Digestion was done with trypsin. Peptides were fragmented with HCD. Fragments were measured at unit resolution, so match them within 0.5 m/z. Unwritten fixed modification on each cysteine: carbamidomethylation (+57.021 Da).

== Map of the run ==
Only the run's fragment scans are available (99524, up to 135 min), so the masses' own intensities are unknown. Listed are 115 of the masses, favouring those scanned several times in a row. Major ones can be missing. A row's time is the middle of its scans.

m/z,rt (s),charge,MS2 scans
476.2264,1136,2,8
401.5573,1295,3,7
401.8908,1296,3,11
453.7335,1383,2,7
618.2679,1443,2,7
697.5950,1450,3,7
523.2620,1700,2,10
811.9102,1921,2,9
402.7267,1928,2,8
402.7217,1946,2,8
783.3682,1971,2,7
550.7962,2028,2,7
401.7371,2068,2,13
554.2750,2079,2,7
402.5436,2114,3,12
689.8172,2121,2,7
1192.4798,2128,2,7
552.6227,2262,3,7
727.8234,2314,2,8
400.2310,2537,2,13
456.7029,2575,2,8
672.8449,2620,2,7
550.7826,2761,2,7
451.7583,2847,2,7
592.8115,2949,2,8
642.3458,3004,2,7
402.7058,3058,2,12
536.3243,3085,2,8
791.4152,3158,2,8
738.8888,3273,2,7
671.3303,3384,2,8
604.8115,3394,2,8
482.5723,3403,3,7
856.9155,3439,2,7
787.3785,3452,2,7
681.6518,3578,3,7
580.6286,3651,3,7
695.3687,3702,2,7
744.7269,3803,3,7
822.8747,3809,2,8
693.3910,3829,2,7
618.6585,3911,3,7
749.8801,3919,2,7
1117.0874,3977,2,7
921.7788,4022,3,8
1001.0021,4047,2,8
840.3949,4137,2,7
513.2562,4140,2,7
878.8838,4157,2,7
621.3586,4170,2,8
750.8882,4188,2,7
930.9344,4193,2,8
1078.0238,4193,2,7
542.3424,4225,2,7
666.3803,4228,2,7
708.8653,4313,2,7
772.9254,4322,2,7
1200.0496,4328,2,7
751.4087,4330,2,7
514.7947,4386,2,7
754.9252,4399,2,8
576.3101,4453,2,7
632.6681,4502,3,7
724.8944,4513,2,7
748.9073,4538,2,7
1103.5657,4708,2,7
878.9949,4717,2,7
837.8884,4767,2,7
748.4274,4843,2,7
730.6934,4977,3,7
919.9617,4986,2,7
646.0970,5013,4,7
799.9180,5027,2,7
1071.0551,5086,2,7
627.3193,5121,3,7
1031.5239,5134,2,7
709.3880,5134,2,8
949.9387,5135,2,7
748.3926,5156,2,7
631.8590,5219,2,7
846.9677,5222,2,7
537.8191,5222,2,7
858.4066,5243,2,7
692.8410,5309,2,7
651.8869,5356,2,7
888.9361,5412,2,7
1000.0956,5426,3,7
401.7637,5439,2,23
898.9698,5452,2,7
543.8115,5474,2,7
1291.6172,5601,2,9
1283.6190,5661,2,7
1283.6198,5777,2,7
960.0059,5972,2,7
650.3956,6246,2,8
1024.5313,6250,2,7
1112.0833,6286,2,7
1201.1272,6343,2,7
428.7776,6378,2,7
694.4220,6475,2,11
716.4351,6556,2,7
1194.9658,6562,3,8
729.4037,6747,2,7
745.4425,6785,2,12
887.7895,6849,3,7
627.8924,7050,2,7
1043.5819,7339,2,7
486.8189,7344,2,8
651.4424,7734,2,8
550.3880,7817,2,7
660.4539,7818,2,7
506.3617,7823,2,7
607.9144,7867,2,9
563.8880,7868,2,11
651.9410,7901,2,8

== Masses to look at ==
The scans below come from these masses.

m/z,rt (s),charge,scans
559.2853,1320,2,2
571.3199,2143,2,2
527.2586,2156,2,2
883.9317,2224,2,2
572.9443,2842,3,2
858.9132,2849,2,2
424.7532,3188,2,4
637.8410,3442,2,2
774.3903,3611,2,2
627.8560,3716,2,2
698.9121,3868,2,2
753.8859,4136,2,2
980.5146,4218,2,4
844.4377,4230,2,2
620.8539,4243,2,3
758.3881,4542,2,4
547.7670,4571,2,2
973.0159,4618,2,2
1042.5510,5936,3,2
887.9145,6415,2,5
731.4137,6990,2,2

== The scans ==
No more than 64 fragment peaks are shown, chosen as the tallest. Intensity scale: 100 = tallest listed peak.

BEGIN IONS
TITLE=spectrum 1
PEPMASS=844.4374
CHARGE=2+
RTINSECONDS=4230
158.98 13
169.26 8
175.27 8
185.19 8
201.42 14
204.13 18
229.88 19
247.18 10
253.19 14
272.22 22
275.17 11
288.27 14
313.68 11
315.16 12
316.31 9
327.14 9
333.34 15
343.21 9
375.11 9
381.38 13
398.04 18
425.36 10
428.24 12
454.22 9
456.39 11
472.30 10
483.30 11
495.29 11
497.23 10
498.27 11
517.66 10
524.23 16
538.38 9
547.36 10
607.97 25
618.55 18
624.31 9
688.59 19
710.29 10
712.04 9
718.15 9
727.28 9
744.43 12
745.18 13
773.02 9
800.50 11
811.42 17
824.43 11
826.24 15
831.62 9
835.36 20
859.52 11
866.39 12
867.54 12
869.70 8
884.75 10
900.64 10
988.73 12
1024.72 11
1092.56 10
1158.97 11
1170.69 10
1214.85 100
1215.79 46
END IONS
Ranked matches:
1) ITGAMPEGATATDLALR, 99%
Marked peaks: 175.27 is y1; 272.22 is b3; 288.27 is y2; 343.21 is b4; 456.39 is b5-H2O; 472.30 is y4; 607.97 is y12++; 688.59 is y6; 988.73 is y10; 1214.85 is y12; 1215.79 is y12 iso1

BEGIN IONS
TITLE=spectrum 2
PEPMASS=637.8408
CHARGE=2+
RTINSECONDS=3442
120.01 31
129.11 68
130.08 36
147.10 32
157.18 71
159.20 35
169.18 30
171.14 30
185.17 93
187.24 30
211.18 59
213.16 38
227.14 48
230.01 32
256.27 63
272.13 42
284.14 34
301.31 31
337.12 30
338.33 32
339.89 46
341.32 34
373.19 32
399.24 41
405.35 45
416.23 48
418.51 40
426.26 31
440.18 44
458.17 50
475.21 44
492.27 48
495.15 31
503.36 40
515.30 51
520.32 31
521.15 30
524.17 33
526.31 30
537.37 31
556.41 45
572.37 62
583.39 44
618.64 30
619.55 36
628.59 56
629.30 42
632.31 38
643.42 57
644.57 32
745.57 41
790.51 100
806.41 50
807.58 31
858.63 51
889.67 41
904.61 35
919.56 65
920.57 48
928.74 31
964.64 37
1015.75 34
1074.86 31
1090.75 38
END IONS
Ranked matches:
1) ALSNVFAPQEAK, 99%
Marked peaks: 120.01 is F immonium; 129.11 is y1-H2O; 147.10 is y1; 157.18 is a2; 185.17 is b2; 272.13 is b3; 475.21 is y4; 572.37 is y5; 632.31 is b6; 643.42 is y6; 790.51 is y7; 889.67 is y8; 1090.75 is y10

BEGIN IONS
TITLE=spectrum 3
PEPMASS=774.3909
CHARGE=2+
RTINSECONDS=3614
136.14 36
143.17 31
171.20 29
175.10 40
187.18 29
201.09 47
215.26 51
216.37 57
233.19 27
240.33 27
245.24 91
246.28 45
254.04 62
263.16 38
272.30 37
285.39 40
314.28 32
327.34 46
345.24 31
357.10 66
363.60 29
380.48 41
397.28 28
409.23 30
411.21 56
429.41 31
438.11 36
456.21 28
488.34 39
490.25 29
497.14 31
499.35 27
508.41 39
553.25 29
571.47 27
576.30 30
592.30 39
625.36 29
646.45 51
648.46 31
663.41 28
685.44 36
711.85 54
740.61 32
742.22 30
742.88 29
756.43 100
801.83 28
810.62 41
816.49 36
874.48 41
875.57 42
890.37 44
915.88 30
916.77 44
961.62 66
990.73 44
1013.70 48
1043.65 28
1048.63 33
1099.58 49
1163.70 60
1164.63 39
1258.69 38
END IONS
Ranked matches:
1) ITGIDSSPAM(ox)IAEAR, 95%
Marked peaks: 175.10 is y1; 187.18 is a2; 215.26 is b2; 246.28 is y2; 272.30 is b3; 438.11 is y8++; 874.48 is y8; 961.62 is y9; 1048.63 is y10; 1163.70 is y11; 1164.63 is y11 iso1

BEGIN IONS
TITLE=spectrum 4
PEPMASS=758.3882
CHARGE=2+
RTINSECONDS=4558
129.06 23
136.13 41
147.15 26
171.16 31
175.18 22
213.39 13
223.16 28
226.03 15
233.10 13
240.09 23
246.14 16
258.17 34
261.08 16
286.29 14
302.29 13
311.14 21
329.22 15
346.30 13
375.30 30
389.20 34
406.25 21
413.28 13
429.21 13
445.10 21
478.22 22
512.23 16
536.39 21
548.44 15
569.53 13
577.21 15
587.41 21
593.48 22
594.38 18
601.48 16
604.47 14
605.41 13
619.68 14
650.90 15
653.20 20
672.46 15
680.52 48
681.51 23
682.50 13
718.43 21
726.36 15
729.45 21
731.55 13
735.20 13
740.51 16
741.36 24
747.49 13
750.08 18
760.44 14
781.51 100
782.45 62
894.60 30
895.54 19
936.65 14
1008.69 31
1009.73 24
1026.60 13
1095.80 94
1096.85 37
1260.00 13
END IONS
Ranked matches:
1) LGSYSNITSGFIEK, 99%
Marked peaks: 136.13 is Y immonium; 147.15 is y1; 171.16 is b2; 240.09 is b3-H2O; 258.17 is b3; 389.20 is y3; 536.39 is y4; 548.44 is y10++; 593.48 is y5; 604.47 is b6-H2O; 680.52 is y6; 681.51 is y6 iso1; 718.43 is b7-NH3; 781.51 is y7; 782.45 is y7 iso1; 894.60 is y8; 895.54 is y8 iso1; 1008.69 is y9; 1009.73 is y9 iso1; 1095.80 is y10; 1096.85 is y10 iso1

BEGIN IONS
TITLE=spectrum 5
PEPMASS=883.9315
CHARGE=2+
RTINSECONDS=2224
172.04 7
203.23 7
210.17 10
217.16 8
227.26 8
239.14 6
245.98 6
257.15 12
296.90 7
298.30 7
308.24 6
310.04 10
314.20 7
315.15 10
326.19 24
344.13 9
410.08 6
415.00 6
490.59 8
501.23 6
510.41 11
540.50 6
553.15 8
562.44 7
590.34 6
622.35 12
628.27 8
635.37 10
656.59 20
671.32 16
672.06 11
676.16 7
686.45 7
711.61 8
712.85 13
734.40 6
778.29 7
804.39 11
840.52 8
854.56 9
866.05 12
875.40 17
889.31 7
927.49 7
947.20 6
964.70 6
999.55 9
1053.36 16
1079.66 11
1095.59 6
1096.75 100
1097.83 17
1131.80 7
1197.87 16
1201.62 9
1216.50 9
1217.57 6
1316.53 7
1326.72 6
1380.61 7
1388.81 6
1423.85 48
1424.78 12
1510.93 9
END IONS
Ranked matches:
1) QGASPETPPSEAGTNPVK, 99%
Marked peaks: 239.14 is b3-H2O; 257.15 is b3; 326.19 is b4-H2O; 344.13 is b4; 671.32 is b7; 686.45 is y7; 712.85 is y14++; 875.40 is precursor-H2O++; 999.55 is y10; 1079.66 is y11-NH3; 1096.75 is y11; 1097.83 is y11 iso1; 1197.87 is y12; 1326.72 is y13; 1423.85 is y14; 1510.93 is y15

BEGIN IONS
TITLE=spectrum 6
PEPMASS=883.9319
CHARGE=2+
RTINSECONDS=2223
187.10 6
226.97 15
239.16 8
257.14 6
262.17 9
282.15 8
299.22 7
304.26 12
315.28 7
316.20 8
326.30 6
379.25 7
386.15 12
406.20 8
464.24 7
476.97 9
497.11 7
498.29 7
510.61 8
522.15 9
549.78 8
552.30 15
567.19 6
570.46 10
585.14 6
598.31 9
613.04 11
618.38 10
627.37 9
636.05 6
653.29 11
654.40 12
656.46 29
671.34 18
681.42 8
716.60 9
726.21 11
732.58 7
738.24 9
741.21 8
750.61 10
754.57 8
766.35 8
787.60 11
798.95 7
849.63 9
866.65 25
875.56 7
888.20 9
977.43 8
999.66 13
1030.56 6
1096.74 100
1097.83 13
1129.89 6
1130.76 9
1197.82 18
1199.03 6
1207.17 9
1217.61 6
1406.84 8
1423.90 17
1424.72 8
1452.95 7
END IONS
The same precursor as scan 5 and at about the same time. Recurring here: scan 5's b3, b7, y10, y11, y12 and y14.
Ranked matches:
1) QGASPETPPSEAGTNPVK, 90%
Marked peaks: 239.16 is b3-H2O; 257.14 is b3; 316.20 is a4; 326.30 is b4-H2O; 552.30 is b6-H2O; 570.46 is b6; 654.40 is b7-NH3; 671.34 is b7; 750.61 is b8-H2O; 999.66 is y10; 1096.74 is y11; 1097.83 is y11 iso1; 1197.82 is y12; 1423.90 is y14

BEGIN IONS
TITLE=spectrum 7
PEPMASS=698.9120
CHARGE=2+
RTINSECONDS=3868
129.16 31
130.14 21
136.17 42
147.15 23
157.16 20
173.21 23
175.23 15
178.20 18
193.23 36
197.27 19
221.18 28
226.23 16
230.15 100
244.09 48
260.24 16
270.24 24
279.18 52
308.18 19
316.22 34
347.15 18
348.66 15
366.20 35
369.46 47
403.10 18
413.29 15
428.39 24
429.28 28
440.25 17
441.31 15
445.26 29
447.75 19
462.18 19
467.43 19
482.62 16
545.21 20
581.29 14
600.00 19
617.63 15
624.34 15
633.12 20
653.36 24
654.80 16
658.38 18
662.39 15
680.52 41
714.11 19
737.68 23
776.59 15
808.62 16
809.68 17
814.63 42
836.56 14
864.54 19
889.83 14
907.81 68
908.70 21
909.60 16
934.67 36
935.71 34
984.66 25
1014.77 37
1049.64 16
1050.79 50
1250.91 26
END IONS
Ranked matches:
1) RIPQELVVDVTK, 99%
Marked peaks: 129.16 is a1 or y1-H2O; 147.15 is y1; 270.24 is b2; 369.46 is b6++; 467.43 is a4; 737.68 is b6; 808.62 is a7; 836.56 is b7; 1050.79 is b9; 1250.91 is b11

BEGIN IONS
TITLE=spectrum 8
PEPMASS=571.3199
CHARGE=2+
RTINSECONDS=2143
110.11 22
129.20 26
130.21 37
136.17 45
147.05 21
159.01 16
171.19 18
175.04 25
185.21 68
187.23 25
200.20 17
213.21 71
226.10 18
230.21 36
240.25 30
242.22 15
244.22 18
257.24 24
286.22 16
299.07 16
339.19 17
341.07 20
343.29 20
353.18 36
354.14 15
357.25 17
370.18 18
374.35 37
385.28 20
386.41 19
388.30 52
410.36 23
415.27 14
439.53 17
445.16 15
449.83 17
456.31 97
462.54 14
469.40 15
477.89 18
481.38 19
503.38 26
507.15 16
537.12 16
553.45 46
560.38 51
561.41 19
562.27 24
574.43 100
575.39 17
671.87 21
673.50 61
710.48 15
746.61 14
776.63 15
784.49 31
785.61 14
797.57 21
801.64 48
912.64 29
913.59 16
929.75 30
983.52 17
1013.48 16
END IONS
Ranked matches:
1) VIQQVADVNR, 99%
Marked peaks: 175.04 is y1; 185.21 is a2; 213.21 is b2; 388.30 is y3; 469.40 is b4; 503.38 is y4; 574.43 is y5; 575.39 is y5 iso1; 673.50 is y6; 801.64 is y7; 929.75 is y8

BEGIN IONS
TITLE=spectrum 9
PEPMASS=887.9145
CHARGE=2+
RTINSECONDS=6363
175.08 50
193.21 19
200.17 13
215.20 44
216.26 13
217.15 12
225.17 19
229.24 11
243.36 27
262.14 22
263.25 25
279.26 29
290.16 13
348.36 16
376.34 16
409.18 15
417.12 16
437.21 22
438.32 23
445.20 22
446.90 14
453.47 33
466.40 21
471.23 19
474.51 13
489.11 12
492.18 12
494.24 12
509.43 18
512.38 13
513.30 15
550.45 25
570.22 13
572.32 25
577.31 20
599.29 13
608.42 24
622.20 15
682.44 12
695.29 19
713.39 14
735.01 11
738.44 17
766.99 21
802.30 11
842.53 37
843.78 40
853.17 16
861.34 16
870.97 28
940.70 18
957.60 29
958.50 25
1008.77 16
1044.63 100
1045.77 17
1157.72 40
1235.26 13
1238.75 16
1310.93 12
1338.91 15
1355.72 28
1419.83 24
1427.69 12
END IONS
Ranked matches:
1) EILDM(ox)LSDEYLFDR, 99%
Marked peaks: 175.08 is y1; 215.20 is a2; 243.36 is b2; 290.16 is y2; 453.47 is b4-H2O; 550.45 is y4; 713.39 is y5 or b6-H2O; 766.99 is y12++; 842.53 is y6; 957.60 is y7; 1044.63 is y8; 1045.77 is y8 iso1; 1157.72 is y9; 1338.91 is b11; 1419.83 is y11

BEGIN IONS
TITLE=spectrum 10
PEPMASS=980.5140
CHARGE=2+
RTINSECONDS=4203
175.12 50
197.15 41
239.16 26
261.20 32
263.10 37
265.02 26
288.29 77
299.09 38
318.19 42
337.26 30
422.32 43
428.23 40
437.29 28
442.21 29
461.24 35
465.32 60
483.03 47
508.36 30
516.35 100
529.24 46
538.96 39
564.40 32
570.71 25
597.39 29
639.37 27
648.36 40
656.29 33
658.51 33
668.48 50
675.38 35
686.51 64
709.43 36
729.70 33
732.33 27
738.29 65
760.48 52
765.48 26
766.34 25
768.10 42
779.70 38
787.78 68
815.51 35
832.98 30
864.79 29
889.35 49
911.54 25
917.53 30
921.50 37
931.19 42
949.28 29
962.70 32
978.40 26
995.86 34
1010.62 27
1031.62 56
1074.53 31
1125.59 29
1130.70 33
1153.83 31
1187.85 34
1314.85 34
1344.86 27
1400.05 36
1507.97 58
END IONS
Ranked matches:
1) VPVGTYGVIEQGPVM(ox)VGNK, 90%
Marked peaks: 197.15 is b2; 261.20 is y2; 318.19 is y3; 437.29 is b5-NH3; 564.40 is y5; 656.29 is b7-H2O; 760.48 is y7; 832.98 is y16++; 931.19 is y18++; 1074.53 is y10; 1125.59 is b11-H2O; 1187.85 is y11

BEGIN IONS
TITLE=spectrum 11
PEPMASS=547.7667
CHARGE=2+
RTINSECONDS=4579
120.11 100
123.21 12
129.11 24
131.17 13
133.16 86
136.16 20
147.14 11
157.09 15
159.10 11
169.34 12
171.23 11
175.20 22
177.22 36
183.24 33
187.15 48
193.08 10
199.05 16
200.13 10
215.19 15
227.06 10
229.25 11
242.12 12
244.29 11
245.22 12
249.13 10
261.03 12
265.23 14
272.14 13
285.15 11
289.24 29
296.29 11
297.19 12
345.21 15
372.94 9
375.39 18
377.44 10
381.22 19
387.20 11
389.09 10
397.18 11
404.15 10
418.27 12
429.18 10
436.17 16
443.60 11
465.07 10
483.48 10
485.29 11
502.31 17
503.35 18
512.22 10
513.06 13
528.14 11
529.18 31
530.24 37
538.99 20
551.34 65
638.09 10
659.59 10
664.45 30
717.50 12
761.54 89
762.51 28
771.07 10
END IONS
Ranked matches:
1) EGFPIFDNR, 99%
Marked peaks: 120.11 is F immonium; 159.10 is a2; 175.20 is y1; 187.15 is b2; 289.24 is y2; 387.20 is y3-NH3; 404.15 is y3; 483.48 is y8++; 538.99 is precursor-H2O++; 551.34 is y4; 664.45 is y5; 761.54 is y6; 762.51 is y6 iso1

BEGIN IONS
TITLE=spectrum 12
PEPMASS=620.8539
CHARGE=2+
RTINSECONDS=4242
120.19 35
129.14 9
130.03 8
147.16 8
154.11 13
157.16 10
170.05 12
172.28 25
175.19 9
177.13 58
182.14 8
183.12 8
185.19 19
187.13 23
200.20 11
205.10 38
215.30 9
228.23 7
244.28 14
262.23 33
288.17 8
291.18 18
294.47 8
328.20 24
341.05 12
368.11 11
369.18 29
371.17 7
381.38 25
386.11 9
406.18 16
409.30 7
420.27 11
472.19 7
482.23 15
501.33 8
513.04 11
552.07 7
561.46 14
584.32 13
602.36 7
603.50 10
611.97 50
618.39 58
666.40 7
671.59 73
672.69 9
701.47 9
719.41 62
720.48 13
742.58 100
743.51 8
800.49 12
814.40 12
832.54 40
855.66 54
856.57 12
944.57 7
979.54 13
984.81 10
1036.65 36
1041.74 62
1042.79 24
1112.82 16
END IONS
Ranked matches:
1) QAGEIAGLNVLR, 99%
Marked peaks: 157.16 is y1-H2O; 172.28 is a2; 175.19 is y1; 182.14 is b2-H2O; 183.12 is b2-NH3; 200.20 is b2; 288.17 is y2; 369.18 is b4-NH3; 501.33 is y4; 611.97 is precursor-H2O++; 671.59 is y6; 672.69 is y6 iso1; 742.58 is y7; 743.51 is y7 iso1; 855.66 is y8; 856.57 is y8 iso1; 984.81 is y9; 1041.74 is y10; 1042.79 is y10 iso1; 1112.82 is y11

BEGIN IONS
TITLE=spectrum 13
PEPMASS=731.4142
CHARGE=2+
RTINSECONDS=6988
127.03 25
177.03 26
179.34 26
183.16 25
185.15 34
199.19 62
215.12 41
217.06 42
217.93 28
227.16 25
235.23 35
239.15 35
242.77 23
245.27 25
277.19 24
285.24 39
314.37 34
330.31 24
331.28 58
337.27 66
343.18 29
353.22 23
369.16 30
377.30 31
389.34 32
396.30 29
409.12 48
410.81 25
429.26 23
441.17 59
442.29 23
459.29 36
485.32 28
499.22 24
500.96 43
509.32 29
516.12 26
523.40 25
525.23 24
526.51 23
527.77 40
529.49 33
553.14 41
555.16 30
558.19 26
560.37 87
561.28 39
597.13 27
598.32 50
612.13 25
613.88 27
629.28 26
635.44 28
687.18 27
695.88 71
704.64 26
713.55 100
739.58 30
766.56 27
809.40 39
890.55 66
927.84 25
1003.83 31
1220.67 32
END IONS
Ranked matches:
1) EISEIIFADILAK, 99%
Marked peaks: 215.12 is a2; 330.31 is b3; 331.28 is y3; 389.34 is y7++; 441.17 is b4-H2O; 442.29 is b4-H2O iso1; 459.29 is b4; 890.55 is y8; 1003.83 is y9

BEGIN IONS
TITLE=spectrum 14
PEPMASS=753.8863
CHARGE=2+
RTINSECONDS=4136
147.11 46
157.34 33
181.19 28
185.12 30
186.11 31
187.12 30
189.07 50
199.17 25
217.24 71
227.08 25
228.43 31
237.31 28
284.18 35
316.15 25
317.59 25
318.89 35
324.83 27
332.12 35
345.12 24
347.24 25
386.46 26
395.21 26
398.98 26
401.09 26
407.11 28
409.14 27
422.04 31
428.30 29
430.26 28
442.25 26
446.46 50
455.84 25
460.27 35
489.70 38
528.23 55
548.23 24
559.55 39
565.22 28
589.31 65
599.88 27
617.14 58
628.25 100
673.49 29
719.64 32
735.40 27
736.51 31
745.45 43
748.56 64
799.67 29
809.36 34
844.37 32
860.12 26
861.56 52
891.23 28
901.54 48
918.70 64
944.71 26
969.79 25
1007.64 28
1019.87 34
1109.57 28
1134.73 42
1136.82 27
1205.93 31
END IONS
Ranked matches:
1) TSLADTGLSTLDGQK, 99%
Marked peaks: 147.11 is y1; 189.07 is b2; 284.18 is b3-H2O; 332.12 is y3; 430.26 is y4-NH3; 589.31 is b6; 748.56 is y7; 861.56 is y8; 918.70 is y9; 1019.87 is y10; 1134.73 is y11; 1205.93 is y12

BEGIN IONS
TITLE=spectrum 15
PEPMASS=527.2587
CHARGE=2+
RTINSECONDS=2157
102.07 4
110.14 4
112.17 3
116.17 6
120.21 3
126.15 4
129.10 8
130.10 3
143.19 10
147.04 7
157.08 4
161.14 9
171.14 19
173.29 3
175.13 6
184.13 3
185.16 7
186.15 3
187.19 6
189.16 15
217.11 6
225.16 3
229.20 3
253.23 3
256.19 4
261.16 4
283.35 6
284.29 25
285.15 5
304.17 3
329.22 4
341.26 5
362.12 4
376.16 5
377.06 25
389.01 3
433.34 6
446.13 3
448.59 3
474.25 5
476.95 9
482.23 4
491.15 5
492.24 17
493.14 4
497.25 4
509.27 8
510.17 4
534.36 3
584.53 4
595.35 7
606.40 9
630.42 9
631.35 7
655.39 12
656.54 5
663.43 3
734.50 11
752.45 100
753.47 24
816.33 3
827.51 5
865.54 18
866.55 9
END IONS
Ranked matches:
1) STLPYDTEK, 99%
Marked peaks: 161.14 is a2; 171.14 is b2-H2O; 189.16 is b2; 284.29 is b3-H2O; 474.25 is y4-H2O; 492.24 is y4; 493.14 is y4 iso1; 534.36 is a5; 655.39 is y5; 656.54 is y5 iso1; 752.45 is y6; 753.47 is y6 iso1; 865.54 is y7; 866.55 is y7 iso1

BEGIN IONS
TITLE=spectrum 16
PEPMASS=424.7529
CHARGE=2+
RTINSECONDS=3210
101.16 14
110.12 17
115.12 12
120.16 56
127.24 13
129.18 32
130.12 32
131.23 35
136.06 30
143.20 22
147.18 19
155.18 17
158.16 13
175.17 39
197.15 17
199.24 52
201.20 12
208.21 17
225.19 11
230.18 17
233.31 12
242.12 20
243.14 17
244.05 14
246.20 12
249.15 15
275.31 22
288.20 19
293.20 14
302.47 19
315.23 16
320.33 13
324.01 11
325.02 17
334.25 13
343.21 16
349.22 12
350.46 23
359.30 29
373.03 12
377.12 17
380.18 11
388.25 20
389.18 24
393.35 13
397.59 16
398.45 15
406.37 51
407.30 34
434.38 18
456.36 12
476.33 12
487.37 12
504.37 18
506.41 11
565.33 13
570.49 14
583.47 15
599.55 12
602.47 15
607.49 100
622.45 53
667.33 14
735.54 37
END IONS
Ranked matches:
1) LQTLFAR, 99%
Marked peaks: 120.16 is F immonium; 158.16 is y1-NH3; 175.17 is y1; 225.19 is b2-NH3; 242.12 is b2; 246.20 is y2; 315.23 is a3; 343.21 is b3; 393.35 is y3; 456.36 is b4; 506.41 is y4; 607.49 is y5; 735.54 is y6

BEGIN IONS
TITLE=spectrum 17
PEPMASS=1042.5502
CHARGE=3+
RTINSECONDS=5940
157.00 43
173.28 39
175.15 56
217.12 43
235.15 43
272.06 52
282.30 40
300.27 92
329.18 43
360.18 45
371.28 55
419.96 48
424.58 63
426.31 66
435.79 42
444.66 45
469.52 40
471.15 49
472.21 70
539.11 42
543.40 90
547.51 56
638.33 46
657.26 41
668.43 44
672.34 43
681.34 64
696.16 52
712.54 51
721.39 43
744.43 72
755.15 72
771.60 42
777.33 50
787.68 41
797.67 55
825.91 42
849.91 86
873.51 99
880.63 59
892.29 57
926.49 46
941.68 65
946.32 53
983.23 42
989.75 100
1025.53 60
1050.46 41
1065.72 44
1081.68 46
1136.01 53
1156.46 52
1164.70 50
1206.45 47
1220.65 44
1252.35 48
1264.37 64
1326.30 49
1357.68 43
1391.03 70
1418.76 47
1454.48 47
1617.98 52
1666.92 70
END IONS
Ranked matches: no peptide assigned

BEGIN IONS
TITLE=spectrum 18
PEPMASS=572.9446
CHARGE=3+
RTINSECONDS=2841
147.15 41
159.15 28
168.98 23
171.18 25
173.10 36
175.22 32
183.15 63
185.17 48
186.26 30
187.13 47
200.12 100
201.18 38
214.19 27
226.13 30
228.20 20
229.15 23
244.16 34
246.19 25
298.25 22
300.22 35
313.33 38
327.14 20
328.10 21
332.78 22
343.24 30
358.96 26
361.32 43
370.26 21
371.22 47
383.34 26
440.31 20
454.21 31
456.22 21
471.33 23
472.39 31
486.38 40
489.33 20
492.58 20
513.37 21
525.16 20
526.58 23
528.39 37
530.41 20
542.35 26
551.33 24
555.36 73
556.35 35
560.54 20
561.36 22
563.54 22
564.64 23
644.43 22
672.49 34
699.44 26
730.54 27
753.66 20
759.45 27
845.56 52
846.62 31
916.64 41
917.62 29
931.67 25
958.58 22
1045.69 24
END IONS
Ranked matches:
1) AQLTGSDQADFEAHVK, 99%
Marked peaks: 147.15 is y1; 200.12 is b2; 229.15 is y2-NH3; 246.19 is y2; 313.33 is b3; 383.34 is y3; 454.21 is y4; 471.33 is b5; 530.41 is a6; 730.54 is y6; 759.45 is y14++; 845.56 is y7; 846.62 is y7 iso1; 916.64 is y8; 917.62 is y8 iso1

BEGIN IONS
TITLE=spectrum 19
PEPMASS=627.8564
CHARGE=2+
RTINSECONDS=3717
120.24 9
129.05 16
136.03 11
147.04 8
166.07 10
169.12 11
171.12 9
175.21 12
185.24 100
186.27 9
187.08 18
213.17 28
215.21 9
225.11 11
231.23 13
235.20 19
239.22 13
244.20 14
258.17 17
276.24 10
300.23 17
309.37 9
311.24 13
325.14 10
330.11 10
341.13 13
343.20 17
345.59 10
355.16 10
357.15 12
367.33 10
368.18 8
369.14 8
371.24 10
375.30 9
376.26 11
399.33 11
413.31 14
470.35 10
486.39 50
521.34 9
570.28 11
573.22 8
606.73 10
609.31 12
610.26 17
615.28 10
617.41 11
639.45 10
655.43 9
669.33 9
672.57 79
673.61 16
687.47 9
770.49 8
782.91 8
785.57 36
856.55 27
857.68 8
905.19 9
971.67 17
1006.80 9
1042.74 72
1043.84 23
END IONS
Ranked matches:
1) VIADALGEPITR, 99%
Marked peaks: 175.21 is y1; 185.24 is a2; 213.17 is b2; 276.24 is y2; 371.24 is a4 or y3-H2O; 399.33 is b4; 470.35 is b5; 486.39 is y4; 655.43 is y6-NH3; 672.57 is y6; 673.61 is y6 iso1; 785.57 is y7; 856.55 is y8; 857.68 is y8 iso1; 971.67 is y9; 1042.74 is y10; 1043.84 is y10 iso1

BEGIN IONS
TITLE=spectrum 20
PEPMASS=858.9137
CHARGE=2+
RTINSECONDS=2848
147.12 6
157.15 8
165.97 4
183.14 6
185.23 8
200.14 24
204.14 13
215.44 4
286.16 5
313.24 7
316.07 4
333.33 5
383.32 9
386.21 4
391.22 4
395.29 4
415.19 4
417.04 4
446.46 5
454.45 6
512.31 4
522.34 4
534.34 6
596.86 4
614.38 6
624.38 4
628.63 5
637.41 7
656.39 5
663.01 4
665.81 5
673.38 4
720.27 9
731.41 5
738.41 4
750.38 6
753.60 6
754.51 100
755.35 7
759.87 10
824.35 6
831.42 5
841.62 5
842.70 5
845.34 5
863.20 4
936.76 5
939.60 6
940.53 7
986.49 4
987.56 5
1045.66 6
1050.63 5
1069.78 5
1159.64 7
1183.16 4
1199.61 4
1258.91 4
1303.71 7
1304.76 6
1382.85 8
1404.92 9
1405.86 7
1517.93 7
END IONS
The same neutral mass as scan 18, at another charge and at about the same time. Recurring here: that scan's b2, b3, y1 and y3.
Ranked matches:
1) AQLTGSDQADFEAHVK, 99%
Marked peaks: 147.12 is y1; 183.14 is b2-NH3; 200.14 is b2; 313.24 is b3; 383.32 is y3; 656.39 is b7-NH3; 673.38 is b7; 987.56 is b10; 1159.64 is y10; 1303.71 is y12; 1304.76 is y12 iso1; 1404.92 is y13; 1405.86 is y13 iso1; 1517.93 is y14

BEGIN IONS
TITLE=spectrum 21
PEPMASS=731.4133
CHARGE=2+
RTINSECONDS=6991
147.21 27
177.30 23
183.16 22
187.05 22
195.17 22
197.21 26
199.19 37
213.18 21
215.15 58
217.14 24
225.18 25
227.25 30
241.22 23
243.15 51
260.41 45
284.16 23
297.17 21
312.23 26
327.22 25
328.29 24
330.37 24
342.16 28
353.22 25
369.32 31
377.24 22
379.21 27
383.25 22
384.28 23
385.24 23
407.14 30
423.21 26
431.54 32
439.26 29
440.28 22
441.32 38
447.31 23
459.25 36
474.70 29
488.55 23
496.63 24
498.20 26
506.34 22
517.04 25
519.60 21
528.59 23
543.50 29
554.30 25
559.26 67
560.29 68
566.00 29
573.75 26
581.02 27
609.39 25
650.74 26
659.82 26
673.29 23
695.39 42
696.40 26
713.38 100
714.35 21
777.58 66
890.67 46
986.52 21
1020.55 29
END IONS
Same precursor as scan 13 and at about the same time. Shared peaks include that scan's b3, b4 and y8.
Ranked matches:
1) EISEIIFADILAK, 98%
Marked peaks: 147.21 is y1; 215.15 is a2; 225.18 is b2-H2O; 243.15 is b2; 312.23 is b3-H2O; 330.37 is b3; 441.32 is b4-H2O; 459.25 is b4; 554.30 is b5-H2O; 559.26 is y5; 777.58 is y7; 890.67 is y8

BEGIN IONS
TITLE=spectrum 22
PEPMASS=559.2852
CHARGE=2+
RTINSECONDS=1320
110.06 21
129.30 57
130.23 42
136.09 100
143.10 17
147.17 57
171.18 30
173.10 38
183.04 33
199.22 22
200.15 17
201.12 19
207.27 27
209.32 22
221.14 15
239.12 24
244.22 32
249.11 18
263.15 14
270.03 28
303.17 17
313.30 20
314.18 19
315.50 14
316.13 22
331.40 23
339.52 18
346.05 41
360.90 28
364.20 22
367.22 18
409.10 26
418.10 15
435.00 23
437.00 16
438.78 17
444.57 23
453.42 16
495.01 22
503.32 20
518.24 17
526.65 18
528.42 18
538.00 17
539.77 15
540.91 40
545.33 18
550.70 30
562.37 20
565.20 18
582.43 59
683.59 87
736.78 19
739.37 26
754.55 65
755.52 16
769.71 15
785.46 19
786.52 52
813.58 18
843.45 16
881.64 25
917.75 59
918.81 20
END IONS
Ranked matches:
1) EAYATGHAGLK, 99%
Marked peaks: 110.06 is H immonium; 129.30 is y1-H2O; 136.09 is Y immonium; 147.17 is y1; 173.10 is a2; 183.04 is b2-H2O; 201.12 is b2; 364.20 is b3; 495.01 is y10++; 518.24 is b5-H2O; 550.70 is precursor-H2O++; 582.43 is y6; 683.59 is y7; 754.55 is y8; 755.52 is y8 iso1; 917.75 is y9; 918.81 is y9 iso1

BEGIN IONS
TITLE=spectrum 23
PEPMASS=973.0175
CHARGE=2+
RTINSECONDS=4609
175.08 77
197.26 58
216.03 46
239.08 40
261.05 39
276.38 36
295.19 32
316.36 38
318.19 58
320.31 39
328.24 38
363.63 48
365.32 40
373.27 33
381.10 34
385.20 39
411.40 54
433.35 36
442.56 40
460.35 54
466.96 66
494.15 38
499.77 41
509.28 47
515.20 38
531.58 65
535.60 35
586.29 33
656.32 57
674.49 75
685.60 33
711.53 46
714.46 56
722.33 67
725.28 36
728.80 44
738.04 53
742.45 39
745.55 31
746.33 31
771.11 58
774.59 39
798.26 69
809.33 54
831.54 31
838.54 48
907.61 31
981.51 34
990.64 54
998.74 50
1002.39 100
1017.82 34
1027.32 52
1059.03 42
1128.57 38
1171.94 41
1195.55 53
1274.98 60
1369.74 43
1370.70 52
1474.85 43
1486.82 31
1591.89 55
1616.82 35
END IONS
Ranked matches:
1) VPVGTYGVIEQGPVMVGNK isolated at M+1, 45%
Marked peaks: 197.26 is b2; 261.05 is y2; 318.19 is y3; 674.49 is b7; 1171.94 is y11; 1591.89 is y15

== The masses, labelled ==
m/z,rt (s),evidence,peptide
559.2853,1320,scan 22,EAYATGHAGLK
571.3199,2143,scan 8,VIQQVADVNR
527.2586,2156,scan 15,STLPYDTEK
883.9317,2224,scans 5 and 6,QGASPETPPSEAGTNPVK
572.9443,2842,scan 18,AQLTGSDQADFEAHVK
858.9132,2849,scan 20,AQLTGSDQADFEAHVK
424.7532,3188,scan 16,LQTLFAR
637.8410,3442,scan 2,ALSNVFAPQEAK
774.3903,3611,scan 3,ITGIDSSPAM(ox)IAEAR
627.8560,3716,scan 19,VIADALGEPITR
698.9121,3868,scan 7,RIPQELVVDVTK
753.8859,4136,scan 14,TSLADTGLSTLDGQK
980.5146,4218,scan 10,VPVGTYGVIEQGPVM(ox)VGNK
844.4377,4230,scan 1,ITGAMPEGATATDLALR
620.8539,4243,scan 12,QAGEIAGLNVLR
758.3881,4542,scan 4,LGSYSNITSGFIEK
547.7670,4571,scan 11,EGFPIFDNR
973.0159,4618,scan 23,VPVGTYGVIEQGPVMVGNK isolated at M+1 (only a guess)
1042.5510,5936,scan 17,unknown
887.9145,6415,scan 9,EILDM(ox)LSDEYLFDR
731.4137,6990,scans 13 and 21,EISEIIFADILAK